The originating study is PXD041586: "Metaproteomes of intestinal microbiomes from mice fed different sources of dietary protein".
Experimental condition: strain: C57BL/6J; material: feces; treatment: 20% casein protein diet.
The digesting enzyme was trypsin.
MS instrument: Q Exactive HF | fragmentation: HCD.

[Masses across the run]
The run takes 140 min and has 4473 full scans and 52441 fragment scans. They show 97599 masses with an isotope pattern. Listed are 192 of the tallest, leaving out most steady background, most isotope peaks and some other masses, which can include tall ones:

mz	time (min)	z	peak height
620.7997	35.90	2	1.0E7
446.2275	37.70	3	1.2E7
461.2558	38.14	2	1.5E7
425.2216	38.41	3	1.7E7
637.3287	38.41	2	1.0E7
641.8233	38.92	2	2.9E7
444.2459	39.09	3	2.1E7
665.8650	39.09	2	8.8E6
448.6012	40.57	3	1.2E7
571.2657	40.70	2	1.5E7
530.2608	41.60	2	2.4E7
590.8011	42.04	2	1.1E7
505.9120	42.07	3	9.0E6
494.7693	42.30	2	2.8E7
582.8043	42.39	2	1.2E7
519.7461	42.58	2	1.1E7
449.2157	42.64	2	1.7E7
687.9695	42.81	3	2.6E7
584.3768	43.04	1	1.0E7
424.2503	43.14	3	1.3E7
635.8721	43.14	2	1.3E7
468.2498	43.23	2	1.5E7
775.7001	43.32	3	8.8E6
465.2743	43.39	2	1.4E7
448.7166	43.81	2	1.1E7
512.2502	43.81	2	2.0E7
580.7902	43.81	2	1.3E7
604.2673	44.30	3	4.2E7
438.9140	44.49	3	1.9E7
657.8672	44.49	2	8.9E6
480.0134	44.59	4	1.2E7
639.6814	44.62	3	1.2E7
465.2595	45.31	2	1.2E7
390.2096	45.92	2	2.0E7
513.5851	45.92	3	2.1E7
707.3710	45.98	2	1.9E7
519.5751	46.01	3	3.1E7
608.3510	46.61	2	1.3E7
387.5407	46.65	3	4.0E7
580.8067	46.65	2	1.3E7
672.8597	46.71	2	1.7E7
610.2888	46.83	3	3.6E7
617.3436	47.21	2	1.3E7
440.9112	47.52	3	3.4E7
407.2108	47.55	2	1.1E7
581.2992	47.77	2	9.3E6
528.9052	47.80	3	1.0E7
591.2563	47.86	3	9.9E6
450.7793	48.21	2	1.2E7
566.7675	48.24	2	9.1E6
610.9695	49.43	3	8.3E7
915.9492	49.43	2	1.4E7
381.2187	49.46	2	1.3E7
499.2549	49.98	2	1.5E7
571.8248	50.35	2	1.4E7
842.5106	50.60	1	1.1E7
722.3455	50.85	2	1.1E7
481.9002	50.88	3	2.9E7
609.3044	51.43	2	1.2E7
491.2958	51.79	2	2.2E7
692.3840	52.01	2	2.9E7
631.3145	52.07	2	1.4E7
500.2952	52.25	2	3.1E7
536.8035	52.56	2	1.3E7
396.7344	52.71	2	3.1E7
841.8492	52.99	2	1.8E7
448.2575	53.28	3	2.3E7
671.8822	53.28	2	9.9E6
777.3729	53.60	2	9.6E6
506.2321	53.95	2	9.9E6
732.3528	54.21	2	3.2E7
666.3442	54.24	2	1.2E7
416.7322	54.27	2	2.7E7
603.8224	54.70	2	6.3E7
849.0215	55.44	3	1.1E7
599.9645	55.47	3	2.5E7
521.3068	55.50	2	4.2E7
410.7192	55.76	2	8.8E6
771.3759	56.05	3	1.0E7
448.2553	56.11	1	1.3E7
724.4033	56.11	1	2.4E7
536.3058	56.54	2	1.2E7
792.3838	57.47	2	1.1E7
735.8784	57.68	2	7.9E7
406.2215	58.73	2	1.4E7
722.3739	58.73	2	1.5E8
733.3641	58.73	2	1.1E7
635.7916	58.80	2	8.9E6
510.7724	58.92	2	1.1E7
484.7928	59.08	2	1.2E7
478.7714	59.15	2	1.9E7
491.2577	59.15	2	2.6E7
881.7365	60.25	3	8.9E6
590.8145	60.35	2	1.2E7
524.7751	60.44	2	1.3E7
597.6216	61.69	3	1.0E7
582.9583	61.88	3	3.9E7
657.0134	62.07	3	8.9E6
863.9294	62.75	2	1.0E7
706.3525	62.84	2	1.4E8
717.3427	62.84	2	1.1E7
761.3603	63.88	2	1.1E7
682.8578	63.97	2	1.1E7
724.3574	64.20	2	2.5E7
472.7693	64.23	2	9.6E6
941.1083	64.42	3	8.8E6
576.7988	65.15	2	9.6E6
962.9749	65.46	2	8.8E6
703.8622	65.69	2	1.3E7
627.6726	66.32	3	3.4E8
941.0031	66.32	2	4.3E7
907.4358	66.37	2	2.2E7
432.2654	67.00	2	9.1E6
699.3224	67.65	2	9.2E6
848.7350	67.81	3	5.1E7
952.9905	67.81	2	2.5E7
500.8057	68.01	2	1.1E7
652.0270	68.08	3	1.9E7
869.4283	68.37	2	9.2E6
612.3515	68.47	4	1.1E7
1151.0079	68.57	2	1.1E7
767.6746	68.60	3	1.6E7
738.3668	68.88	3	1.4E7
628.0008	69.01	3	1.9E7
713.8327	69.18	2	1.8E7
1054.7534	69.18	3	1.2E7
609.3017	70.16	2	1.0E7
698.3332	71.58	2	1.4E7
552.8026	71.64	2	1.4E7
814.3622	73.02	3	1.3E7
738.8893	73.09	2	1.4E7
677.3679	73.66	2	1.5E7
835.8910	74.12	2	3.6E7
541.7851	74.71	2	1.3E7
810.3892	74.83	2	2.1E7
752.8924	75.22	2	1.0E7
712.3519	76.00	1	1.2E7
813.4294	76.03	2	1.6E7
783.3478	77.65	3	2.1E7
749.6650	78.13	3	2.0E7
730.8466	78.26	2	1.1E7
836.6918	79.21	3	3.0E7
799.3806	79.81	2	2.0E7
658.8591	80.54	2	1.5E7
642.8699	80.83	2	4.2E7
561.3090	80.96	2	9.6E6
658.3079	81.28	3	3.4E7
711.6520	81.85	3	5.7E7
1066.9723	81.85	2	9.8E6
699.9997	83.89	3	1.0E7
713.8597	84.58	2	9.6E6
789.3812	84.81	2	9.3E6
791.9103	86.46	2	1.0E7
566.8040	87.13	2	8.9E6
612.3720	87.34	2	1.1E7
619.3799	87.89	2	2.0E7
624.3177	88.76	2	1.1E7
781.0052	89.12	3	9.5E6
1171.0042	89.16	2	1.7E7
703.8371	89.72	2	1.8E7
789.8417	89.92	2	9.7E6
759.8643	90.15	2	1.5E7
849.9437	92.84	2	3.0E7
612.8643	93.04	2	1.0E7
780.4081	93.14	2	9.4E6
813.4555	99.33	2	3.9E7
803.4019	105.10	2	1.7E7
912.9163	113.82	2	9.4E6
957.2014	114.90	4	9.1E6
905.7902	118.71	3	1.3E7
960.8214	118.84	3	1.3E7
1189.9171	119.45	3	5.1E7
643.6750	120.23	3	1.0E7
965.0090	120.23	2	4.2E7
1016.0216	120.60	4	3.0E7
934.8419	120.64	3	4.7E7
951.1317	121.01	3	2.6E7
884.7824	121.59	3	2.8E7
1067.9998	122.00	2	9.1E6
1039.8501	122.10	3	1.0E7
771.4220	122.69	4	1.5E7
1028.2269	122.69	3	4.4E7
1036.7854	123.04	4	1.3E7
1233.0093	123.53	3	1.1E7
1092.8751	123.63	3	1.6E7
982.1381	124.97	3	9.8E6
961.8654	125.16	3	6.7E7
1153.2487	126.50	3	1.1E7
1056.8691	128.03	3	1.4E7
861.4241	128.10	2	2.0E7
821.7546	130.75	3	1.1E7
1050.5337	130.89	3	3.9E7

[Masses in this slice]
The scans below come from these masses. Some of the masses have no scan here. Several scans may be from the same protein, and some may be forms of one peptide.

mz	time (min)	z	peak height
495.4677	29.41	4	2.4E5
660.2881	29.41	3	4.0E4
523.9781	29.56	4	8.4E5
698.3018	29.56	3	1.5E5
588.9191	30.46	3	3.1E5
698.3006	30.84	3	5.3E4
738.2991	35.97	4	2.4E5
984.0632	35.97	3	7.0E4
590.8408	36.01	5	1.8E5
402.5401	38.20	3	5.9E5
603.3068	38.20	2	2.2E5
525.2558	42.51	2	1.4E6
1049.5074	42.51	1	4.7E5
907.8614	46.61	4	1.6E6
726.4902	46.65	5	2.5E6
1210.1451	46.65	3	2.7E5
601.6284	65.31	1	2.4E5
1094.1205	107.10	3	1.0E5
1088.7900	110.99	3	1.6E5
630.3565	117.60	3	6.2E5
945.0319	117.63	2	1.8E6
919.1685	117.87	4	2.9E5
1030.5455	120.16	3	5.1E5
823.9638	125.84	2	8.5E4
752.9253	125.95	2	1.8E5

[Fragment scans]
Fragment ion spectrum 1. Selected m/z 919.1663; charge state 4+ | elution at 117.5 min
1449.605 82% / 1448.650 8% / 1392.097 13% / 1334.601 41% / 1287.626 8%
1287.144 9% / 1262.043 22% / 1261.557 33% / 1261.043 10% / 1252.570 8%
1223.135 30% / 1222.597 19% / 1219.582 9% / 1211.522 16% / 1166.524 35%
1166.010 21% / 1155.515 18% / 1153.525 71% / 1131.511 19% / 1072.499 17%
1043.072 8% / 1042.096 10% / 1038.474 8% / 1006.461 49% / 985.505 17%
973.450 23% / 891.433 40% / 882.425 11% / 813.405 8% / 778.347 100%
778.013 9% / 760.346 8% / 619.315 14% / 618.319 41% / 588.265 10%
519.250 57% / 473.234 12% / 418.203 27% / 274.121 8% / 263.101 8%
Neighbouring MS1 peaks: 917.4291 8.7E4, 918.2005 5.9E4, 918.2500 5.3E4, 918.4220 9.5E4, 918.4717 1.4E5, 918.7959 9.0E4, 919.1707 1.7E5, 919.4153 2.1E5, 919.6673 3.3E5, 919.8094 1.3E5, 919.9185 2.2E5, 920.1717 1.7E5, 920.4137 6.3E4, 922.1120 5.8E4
Peak assignments:
263.101  internal FD
274.121  internal LC[Carbamidomethyl]
418.203  y4
519.250  y5
588.265  internal PFLDD
618.319  y6
760.346  y7-H2O
778.347  y7
891.433  y8
1006.461  y9
1131.511  b20++
1153.525  y10
1211.522  b21++
1392.097  b24++
1448.650  b25++
1449.605  b13
ID: STGPFSAC[Carbamidomethyl]HEFLDPKPFLDDC[Carbamidomethyl]VFDLC[Carbamidomethyl]VTGGER [good, 90%]
Source protein: Mucin-2 (Fcgbp, E9Q9C6, Mus musculus)

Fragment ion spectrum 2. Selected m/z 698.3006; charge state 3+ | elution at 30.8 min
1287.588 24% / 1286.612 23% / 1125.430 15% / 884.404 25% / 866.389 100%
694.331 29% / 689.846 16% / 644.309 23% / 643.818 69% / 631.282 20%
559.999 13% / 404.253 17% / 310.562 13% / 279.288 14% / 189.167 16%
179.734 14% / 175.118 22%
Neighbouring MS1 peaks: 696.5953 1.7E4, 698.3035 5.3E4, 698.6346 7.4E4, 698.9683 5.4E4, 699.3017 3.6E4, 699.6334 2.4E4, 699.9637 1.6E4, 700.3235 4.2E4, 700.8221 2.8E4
Peak assignments:
175.118  y1
643.818  y11++
694.331  y12++
866.389  y15++
1286.612  y11
ID: NSC[Carbamidomethyl]PSC[Carbamidomethyl]TPGQTQHYKGDR [tentative, 60%]
Source protein: Mucin-2 (Fcgbp, E9Q9C6, Mus musculus), if the peptide is right

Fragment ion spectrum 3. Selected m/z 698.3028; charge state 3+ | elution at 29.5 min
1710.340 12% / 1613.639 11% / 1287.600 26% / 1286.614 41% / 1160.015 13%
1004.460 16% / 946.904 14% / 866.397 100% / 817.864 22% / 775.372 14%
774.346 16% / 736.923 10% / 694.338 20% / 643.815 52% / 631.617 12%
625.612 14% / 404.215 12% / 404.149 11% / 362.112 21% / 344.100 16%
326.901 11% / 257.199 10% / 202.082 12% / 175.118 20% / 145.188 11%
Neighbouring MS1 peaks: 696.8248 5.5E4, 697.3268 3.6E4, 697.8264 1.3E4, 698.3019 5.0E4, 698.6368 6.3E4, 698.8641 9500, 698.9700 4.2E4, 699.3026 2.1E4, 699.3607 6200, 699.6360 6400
Peak assignments:
175.118  y1
202.082  b2
344.100  b3-H2O
362.112  b3
643.815  y11++
694.338  y12++
774.346  y13++
775.372  y6
817.864  y14++
866.397  y15++
1286.614  y11
ID: NSC[Carbamidomethyl]PSC[Carbamidomethyl]TPGQTQHYKGDR [good, 90%]
Source protein: Mucin-2 (Fcgbp, E9Q9C6, Mus musculus)

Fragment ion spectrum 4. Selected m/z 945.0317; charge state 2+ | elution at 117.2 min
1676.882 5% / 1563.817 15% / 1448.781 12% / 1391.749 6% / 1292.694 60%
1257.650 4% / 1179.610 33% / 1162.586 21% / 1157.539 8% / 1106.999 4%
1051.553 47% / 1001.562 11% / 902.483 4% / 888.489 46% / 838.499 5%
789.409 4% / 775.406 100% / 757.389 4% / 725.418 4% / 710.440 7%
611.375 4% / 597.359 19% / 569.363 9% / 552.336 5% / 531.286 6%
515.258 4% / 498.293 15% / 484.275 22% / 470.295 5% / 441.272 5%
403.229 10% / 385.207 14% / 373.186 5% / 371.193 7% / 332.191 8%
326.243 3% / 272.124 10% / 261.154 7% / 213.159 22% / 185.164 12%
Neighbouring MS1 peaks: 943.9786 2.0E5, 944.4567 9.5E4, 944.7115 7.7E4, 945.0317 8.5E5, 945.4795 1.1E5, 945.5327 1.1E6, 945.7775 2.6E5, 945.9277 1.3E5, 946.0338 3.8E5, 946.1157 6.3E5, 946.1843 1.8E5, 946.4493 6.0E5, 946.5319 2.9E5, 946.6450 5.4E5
Peak assignments:
185.164  a2
213.159  b2
261.154  y3
272.124  internal DGV
326.243  b3
332.191  y4
373.186  internal PFQ
385.207  internal IDGV
403.229  y5
441.272  b4
470.295  a5
498.293  b5
515.258  internal PFQAA
531.286  y6
569.363  a6
597.359  b6
710.440  b7
775.406  y8
838.499  b8
888.489  y9
1001.562  b9
1051.553  y10
1162.586  y11-NH3
1179.610  y11
1292.694  y12
1448.781  y14
1563.817  y15
1676.882  y16
ID: VLIDGVLQYLPFQAAGGK [firm, 99%]
Source protein: Mucin-2 (Fcgbp, E9Q9C6, Mus musculus)

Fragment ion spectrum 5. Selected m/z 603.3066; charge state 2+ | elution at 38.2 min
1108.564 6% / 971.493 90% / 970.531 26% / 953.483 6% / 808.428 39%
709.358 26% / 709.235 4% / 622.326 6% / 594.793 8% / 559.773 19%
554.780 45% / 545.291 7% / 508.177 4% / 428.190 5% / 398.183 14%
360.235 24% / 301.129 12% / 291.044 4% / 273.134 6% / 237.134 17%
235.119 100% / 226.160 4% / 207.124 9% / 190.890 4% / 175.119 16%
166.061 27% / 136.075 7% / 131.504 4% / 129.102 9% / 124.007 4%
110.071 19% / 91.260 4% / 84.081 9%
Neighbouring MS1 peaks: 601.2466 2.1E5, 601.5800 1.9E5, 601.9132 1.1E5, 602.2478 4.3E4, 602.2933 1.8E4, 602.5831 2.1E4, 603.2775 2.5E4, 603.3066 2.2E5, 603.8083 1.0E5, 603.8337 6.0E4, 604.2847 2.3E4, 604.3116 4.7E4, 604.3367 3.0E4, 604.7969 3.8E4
Peak assignments:
84.081  immonium K-NH3
110.071  immonium H
136.075  immonium Y
175.119  y1
207.124  a2
235.119  b2
273.134  internal HY-CO
301.129  internal HY
360.235  y3
398.183  b3
554.780  y9++
594.793  precursor-NH3++
622.326  y5
709.358  y6
808.428  y7
953.483  y8-H2O
971.493  y8
1108.564  y9
ID: PHYVSFDGKR [firm, 99%]
Source protein: Mucin-2 (Fcgbp, E9Q9C6, Mus musculus)

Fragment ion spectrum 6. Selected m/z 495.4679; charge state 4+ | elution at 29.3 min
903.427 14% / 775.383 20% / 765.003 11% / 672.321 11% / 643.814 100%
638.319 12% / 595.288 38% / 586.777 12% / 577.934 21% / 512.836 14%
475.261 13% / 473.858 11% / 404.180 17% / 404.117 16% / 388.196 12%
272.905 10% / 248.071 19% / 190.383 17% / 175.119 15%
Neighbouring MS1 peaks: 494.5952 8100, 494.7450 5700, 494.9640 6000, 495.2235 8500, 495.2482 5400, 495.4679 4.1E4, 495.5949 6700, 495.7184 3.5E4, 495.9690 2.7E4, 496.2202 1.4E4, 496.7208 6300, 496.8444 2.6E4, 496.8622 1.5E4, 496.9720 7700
Compared with scan 3, this peptide measures about 114.04 Da lighter. Recurring here: scan 3's y1, y6 and y11++. Moved by the same mass: that scan's b3 to 248.071 (b2 here).
Peak assignments:
175.119  y1
248.071  b2
388.196  y6++
475.261  y4
577.934  y15+++
586.777  y10-NH3++
595.288  y10++
638.319  y5
643.814  y11++
775.383  y6
903.427  y7
ID: SC[Carbamidomethyl]PSC[Carbamidomethyl]TPGQTQHYKGDR [firm, 99%]
Source protein: Mucin-2 (Fcgbp, E9Q9C6, Mus musculus)

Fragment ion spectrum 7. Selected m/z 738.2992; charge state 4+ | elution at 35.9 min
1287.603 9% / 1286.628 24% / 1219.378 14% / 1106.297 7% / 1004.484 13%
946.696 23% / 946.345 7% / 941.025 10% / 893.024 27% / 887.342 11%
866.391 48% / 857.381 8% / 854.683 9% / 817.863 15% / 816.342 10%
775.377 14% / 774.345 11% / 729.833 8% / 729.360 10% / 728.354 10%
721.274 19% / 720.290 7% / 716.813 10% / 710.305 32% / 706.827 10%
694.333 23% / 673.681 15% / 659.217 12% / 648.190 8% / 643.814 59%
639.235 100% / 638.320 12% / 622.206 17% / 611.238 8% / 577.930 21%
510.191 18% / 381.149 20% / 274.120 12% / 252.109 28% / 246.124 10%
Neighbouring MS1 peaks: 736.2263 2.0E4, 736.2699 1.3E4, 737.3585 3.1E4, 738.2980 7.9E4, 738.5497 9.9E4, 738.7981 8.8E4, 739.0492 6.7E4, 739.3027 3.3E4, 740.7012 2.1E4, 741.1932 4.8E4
Against scan 3, this peptide measures about 857.28 Da heavier. The peaks in common include scan 3's y6, y11, y11++, y12++, y13++, y14++ and y15++. Shifted by that mass: that scan's b3 to 1219.378 (b10 here).
Peak assignments:
246.124  a2
252.109  internal HN
274.120  b2
577.930  y15+++
638.320  y5
643.814  y11++
694.333  y12++
774.345  y13++
775.377  y6
816.342  y21+++
817.863  y14++
854.683  y22+++
857.381  y15-H2O++
866.391  y15++
893.024  y23+++
946.345  y24+++
1004.484  y8
1219.378  b10
1286.628  y11
ID: LC[Carbamidomethyl]DDGC[Carbamidomethyl]HNSC[Carbamidomethyl]PSC[Carbamidomethyl]TPGQTQHYKGDR [good, 90%]
Source protein: Mucin-2 (Fcgbp, E9Q9C6, Mus musculus)

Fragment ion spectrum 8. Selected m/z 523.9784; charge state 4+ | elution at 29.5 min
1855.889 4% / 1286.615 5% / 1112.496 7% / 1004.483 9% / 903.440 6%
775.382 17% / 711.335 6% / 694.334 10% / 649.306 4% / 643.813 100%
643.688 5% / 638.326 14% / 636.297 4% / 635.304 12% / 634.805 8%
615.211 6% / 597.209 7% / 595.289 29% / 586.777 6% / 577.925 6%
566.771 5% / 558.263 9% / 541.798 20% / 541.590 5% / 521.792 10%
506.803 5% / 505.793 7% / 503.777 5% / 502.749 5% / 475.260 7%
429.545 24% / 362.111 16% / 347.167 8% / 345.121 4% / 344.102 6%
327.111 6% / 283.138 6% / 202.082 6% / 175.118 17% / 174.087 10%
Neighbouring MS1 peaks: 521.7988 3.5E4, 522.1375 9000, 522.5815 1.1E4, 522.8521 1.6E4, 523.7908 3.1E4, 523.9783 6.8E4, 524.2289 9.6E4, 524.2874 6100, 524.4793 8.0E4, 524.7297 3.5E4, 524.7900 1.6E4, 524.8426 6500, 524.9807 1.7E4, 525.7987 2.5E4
Same neutral mass as scan 3, in a different charge state and at about the same time. Shared peaks include that scan's b2, b3, y1, y6, y11, y11++ and y12++.
Peak assignments:
174.087  y3++
175.118  y1
202.082  b2
283.138  internal PGQ
327.111  internal SC[Carbamidomethyl]P-H2O
344.102  b3-H2O
345.121  internal SC[Carbamidomethyl]P
347.167  y3
362.111  b3
429.545  y11+++
475.260  y4
502.749  y8++
558.263  y9-NH3++
566.771  y9++
577.925  y15+++
586.777  y10-NH3++
595.289  y10++
634.805  y11-H2O++
635.304  y11-NH3++
638.326  y5
643.813  y11++
649.306  internal PGQTQH
694.334  y12++
775.382  y6
903.440  y7
1004.483  y8
1286.615  y11
ID: NSC[Carbamidomethyl]PSC[Carbamidomethyl]TPGQTQHYKGDR [firm, 99%]
Source protein: Mucin-2 (Fcgbp, E9Q9C6, Mus musculus)

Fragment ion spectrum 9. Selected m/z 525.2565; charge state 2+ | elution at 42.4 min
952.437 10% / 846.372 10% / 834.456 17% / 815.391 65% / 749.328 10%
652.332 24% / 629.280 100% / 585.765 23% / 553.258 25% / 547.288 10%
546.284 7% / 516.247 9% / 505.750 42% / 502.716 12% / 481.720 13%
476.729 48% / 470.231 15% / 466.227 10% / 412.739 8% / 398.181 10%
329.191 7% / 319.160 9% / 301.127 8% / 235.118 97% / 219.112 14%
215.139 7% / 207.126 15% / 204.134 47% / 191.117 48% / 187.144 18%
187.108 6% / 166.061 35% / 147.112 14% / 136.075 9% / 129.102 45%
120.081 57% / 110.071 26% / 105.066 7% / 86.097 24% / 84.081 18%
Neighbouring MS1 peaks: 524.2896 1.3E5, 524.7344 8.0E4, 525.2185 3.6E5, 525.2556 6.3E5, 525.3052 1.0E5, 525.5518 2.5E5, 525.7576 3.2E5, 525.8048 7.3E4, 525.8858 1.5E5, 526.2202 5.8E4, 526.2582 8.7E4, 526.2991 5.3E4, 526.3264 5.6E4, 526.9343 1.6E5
Compared with scan 5, the neutral mass is about 156.10 Da lighter. Recurring here: that scan's b2 and b3. Shifted by that mass: scan 5's y3 to 204.134 (y2 here), y5 to 466.227 (y4 here), y6 to 553.258 (y5 here), y7 to 652.332 (y6 here), y8 to 815.391 (y7 here).
Peak assignments:
84.081  immonium K-NH3
110.071  immonium H
120.081  immonium F
129.102  y1-H2O
136.075  immonium Y
147.112  y1
187.108  y2-NH3
204.134  y2
207.126  a2
235.118  b2
301.127  internal HY
319.160  y3
398.181  b3
466.227  y4
476.729  y8++
516.247  precursor-H2O++
553.258  y5
652.332  y6
815.391  y7
846.372  b7
ID: PHYVSFDGK [firm, 99%]
Source protein: Mucin-2 (Fcgbp, E9Q9C6, Mus musculus)

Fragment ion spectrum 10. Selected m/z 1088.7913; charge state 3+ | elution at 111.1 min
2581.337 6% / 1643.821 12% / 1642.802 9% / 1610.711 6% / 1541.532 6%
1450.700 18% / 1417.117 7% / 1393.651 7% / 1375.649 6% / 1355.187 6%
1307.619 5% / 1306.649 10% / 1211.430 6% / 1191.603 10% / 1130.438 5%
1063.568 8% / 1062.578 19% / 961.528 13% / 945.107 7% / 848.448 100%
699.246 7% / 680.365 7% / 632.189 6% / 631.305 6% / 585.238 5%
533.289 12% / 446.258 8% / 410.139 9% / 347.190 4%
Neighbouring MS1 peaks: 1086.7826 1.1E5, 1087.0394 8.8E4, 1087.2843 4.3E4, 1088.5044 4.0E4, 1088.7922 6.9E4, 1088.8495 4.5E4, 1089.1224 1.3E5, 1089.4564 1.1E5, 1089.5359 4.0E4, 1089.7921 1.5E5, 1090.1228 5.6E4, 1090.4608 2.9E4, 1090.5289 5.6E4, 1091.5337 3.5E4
Peak assignments:
347.190  y3
410.139  b3
446.258  y4
533.289  y5
631.305  internal PAFSVE
680.365  y6
699.246  b6
848.448  y8
961.528  y9
1062.578  y10
1191.603  y11
1306.649  y12
1375.649  y13-H2O
1450.700  y14
1541.532  b13
1610.711  y15
ID: YDMMGTC[Carbamidomethyl]SYTMAELC[Carbamidomethyl]GSDETLPAFSVEAK [firm, 99%]
Source protein: Mucin-2 (Fcgbp, E9Q9C6, Mus musculus)

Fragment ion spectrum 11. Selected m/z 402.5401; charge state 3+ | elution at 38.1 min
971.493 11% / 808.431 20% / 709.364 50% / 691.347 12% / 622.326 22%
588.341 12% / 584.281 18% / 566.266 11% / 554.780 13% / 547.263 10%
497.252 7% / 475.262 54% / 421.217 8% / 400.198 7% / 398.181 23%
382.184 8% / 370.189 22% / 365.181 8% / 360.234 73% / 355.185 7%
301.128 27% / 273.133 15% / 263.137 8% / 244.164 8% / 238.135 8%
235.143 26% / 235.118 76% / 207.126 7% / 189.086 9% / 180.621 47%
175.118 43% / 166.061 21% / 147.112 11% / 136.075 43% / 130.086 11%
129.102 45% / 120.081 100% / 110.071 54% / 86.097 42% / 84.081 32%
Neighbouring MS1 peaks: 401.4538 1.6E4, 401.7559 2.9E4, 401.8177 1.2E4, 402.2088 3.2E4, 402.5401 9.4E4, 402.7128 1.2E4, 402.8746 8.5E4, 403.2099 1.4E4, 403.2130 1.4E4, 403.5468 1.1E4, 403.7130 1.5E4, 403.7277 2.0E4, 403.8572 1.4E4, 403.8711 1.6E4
Same neutral mass as scan 5, in a different charge state and at about the same time. Shared peaks include that scan's b3, y1, y3, y5, y6, y7, y8 and y9++.
Peak assignments:
84.081  immonium K-NH3
110.071  immonium H
120.081  immonium F
136.075  immonium Y
175.118  y1
180.621  y3++
207.126  a2
235.118  b2
235.143  internal YV-CO
238.135  y4++
263.137  internal YV
273.133  internal HY-CO
301.128  internal HY
355.185  y6++
360.234  y3
370.189  a3
398.181  b3
400.198  internal HYV
475.262  y4
497.252  b4
554.780  y9++
566.266  b5-H2O
584.281  b5
622.326  y5
691.347  y6-H2O
709.364  y6
808.431  y7
971.493  y8
ID: PHYVSFDGKR [firm, 99%]
Source protein: Mucin-2 (Fcgbp, E9Q9C6, Mus musculus)

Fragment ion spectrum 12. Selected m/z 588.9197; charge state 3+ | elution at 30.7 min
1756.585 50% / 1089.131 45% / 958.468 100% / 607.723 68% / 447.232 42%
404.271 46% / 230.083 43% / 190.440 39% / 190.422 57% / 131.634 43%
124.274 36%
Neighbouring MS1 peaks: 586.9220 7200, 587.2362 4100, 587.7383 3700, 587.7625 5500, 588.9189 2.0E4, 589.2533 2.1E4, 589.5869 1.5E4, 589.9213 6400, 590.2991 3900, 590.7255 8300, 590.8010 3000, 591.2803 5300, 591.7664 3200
Peak assignments:
447.232  y3
958.468  y8
ID: NSC[Carbamidomethyl]PSC[Carbamidomethyl]TPGQTQHYK [tentative, 60%]
Source protein: Mucin-2 (Fcgbp, E9Q9C6, Mus musculus), if the peptide is right

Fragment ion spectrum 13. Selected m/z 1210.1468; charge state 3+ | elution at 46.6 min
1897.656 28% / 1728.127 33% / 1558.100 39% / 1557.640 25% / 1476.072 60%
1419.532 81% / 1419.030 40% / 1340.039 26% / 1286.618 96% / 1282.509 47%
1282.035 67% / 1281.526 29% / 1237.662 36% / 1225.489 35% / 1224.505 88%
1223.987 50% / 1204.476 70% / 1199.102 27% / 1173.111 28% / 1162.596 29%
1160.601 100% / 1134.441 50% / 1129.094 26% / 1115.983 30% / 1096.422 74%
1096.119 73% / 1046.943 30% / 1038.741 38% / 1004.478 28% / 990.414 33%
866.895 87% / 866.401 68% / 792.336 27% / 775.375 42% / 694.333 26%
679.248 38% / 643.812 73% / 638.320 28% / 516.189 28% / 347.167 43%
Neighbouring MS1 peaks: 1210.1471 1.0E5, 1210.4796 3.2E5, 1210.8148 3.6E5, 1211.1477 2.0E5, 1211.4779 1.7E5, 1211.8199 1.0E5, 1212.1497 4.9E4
Relative to scan 7, this peptide measures about 678.25 Da heavier. Recurring here: that scan's y5, y6, y8, y11, y11++, y12++ and y15++. Shifted by that mass: that scan's b10 to 1897.656 (b16 here).
Peak assignments:
347.167  y3
516.189  b5
638.320  y5
643.812  y11++
679.248  b6
694.333  y12++
775.375  y6
792.336  b7
866.401  y15++
1004.478  y8
1046.943  y18++
1204.476  precursor-NH3+++
1223.987  y21++
1281.526  y22++
1282.035  y22++ M+1
1286.618  y11
1419.030  y24++
1419.532  y24++ M+1
1897.656  b16
ID: LDDGDYLC[Carbamidomethyl]DDGC[Carbamidomethyl]HNSC[Carbamidomethyl]PSC[Carbamidomethyl]TPGQTQHYKGDR [good, 90%]
Source protein: Mucin-2 (Fcgbp, E9Q9C6, Mus musculus)

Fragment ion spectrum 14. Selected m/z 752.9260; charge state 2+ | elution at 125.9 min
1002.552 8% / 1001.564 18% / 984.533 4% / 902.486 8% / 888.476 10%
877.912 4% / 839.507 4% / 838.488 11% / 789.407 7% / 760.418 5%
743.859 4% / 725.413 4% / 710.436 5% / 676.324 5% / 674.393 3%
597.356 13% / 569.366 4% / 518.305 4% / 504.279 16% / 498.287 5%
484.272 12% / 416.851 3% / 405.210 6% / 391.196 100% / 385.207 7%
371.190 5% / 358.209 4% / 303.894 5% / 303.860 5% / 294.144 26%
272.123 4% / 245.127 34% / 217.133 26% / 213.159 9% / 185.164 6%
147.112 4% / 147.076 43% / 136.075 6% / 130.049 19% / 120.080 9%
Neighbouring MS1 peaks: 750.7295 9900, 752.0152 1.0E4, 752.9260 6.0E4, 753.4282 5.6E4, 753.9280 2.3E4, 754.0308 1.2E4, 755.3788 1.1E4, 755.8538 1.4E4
Compared with scan 4, this peptide measures about 384.21 Da lighter. The peaks in common include scan 4's b2, b5, b6, b7 and b9. Shifted by that mass: scan 4's y6 to 147.076 (y1 here), y8 to 391.196 (y3 here), y9 to 504.279 (y4 here).
Peak assignments:
120.080  immonium F
130.049  y1-NH3
136.075  immonium Y
147.076  y1
185.164  a2
213.159  b2
217.133  internal PF-CO
245.127  internal PF
272.123  internal DGV
294.144  y2
358.209  internal LPF
385.207  internal IDGV
391.196  y3
405.210  internal LQY
498.287  b5
504.279  y4
569.366  a6
597.356  b6
710.436  b7
984.533  b9-NH3
1001.564  b9
ID: VLIDGVLQYLPFQ [firm, 99%]
Source protein: Mucin-2 (Fcgbp, E9Q9C6, Mus musculus)

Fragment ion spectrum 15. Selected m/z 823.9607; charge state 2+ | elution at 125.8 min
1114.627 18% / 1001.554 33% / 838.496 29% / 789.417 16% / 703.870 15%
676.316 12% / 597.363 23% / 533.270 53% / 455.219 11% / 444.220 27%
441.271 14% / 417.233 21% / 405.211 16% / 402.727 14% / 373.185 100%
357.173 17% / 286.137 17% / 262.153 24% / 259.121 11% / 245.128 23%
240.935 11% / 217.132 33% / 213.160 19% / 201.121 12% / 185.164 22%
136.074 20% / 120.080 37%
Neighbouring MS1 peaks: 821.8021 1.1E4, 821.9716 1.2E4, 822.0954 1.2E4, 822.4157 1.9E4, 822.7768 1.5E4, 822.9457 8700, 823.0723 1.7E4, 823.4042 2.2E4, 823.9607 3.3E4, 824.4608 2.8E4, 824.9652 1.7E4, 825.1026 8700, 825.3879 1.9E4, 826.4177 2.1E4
Against scan 14, this peptide measures about 142.07 Da heavier. Shared peaks include scan 14's b2, b6 and b9. Shifted by that mass: scan 14's y3 to 533.270 (y5 here).
Peak assignments:
120.080  immonium F
136.074  immonium Y
185.164  a2
213.160  b2
286.137  internal IDG
373.185  internal PFQ
405.211  internal LQY
441.271  b4
444.220  internal PFQA
533.270  y5
597.363  b6
838.496  b8
1001.554  b9
ID: VLIDGVLQYLPFQAA [good, 90%]
Source protein: Mucin-2 (Fcgbp, E9Q9C6, Mus musculus)

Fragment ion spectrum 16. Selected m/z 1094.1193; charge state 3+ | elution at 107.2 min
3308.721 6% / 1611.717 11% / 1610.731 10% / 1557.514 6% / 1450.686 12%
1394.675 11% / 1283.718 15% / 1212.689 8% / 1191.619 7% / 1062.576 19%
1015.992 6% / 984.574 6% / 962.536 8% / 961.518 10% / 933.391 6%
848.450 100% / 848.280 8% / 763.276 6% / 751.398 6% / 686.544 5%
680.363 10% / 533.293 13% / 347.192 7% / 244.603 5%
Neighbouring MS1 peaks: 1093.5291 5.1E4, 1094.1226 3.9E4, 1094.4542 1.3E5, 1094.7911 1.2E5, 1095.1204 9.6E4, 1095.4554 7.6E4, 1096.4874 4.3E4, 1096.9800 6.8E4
Peak assignments:
347.192  y3
533.293  y5
680.363  y6
751.398  y7
848.450  y8
961.518  y9
1062.576  y10
1191.619  y11
1450.686  y14
1557.514  b13
1610.731  y15
ID: YDMM[Oxidation]GTC[Carbamidomethyl]SYTMAELC[Carbamidomethyl]GSDETLPAFSVEAK [speculative, 30%] or YDM[Oxidation]MGTC[Carbamidomethyl]SYTMAELC[Carbamidomethyl]GSDETLPAFSVEAK [speculative, 30%] or YDMMGTC[Carbamidomethyl]SYTM[Oxidation]AELC[Carbamidomethyl]GSDETLPAFSVEAK [speculative, 25%]
The doubt is over which residue is modified.
Source protein: Mucin-2 (Fcgbp, E9Q9C6, Mus musculus)

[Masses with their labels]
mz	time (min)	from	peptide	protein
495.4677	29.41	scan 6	SC[Carbamidomethyl]PSC[Carbamidomethyl]TPGQTQHYKGDR	Fcgbp
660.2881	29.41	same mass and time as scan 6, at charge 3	SC[Carbamidomethyl]PSC[Carbamidomethyl]TPGQTQHYKGDR	Fcgbp
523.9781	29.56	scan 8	NSC[Carbamidomethyl]PSC[Carbamidomethyl]TPGQTQHYKGDR	Fcgbp
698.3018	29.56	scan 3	NSC[Carbamidomethyl]PSC[Carbamidomethyl]TPGQTQHYKGDR	Fcgbp
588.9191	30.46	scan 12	NSC[Carbamidomethyl]PSC[Carbamidomethyl]TPGQTQHYK (uncertain)	Fcgbp, if the peptide is right
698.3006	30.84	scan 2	NSC[Carbamidomethyl]PSC[Carbamidomethyl]TPGQTQHYKGDR (uncertain)	Fcgbp, if the peptide is right
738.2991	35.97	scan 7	LC[Carbamidomethyl]DDGC[Carbamidomethyl]HNSC[Carbamidomethyl]PSC[Carbamidomethyl]TPGQTQHYKGDR	Fcgbp
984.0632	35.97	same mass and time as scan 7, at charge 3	LC[Carbamidomethyl]DDGC[Carbamidomethyl]HNSC[Carbamidomethyl]PSC[Carbamidomethyl]TPGQTQHYKGDR	Fcgbp
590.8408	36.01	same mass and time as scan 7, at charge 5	LC[Carbamidomethyl]DDGC[Carbamidomethyl]HNSC[Carbamidomethyl]PSC[Carbamidomethyl]TPGQTQHYKGDR	Fcgbp
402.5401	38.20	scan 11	PHYVSFDGKR	Fcgbp
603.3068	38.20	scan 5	PHYVSFDGKR	Fcgbp
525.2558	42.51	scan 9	PHYVSFDGK	Fcgbp
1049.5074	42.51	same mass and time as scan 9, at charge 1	PHYVSFDGK	Fcgbp
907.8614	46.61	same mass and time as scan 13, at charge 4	LDDGDYLC[Carbamidomethyl]DDGC[Carbamidomethyl]HNSC[Carbamidomethyl]PSC[Carbamidomethyl]TPGQTQHYKGDR	Fcgbp
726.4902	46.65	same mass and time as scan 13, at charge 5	LDDGDYLC[Carbamidomethyl]DDGC[Carbamidomethyl]HNSC[Carbamidomethyl]PSC[Carbamidomethyl]TPGQTQHYKGDR	Fcgbp
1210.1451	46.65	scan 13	LDDGDYLC[Carbamidomethyl]DDGC[Carbamidomethyl]HNSC[Carbamidomethyl]PSC[Carbamidomethyl]TPGQTQHYKGDR	Fcgbp
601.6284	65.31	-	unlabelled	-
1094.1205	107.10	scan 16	YDMM[Oxidation]GTC[Carbamidomethyl]SYTMAELC[Carbamidomethyl]GSDETLPAFSVEAK (site uncertain)	Fcgbp
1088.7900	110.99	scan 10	YDMMGTC[Carbamidomethyl]SYTMAELC[Carbamidomethyl]GSDETLPAFSVEAK	Fcgbp
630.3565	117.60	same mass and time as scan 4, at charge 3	VLIDGVLQYLPFQAAGGK	Fcgbp
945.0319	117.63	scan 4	VLIDGVLQYLPFQAAGGK	Fcgbp
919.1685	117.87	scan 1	STGPFSAC[Carbamidomethyl]HEFLDPKPFLDDC[Carbamidomethyl]VFDLC[Carbamidomethyl]VTGGER	Fcgbp
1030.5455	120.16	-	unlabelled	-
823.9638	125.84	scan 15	VLIDGVLQYLPFQAA	Fcgbp
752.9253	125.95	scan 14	VLIDGVLQYLPFQ	Fcgbp

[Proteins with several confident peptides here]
- Scans 1, 3, 4, 5, 6, 7, 8, 9, 10, 11, 13, 14, 15 and 16: 11 peptides of Mucin-2 (Fcgbp, E9Q9C6, Mus musculus). These scans cover residues 72-100, 226-256, 264-295, 454-463 and 526-543 of its 2583 residues. Scans 2 and 12 may belong here too.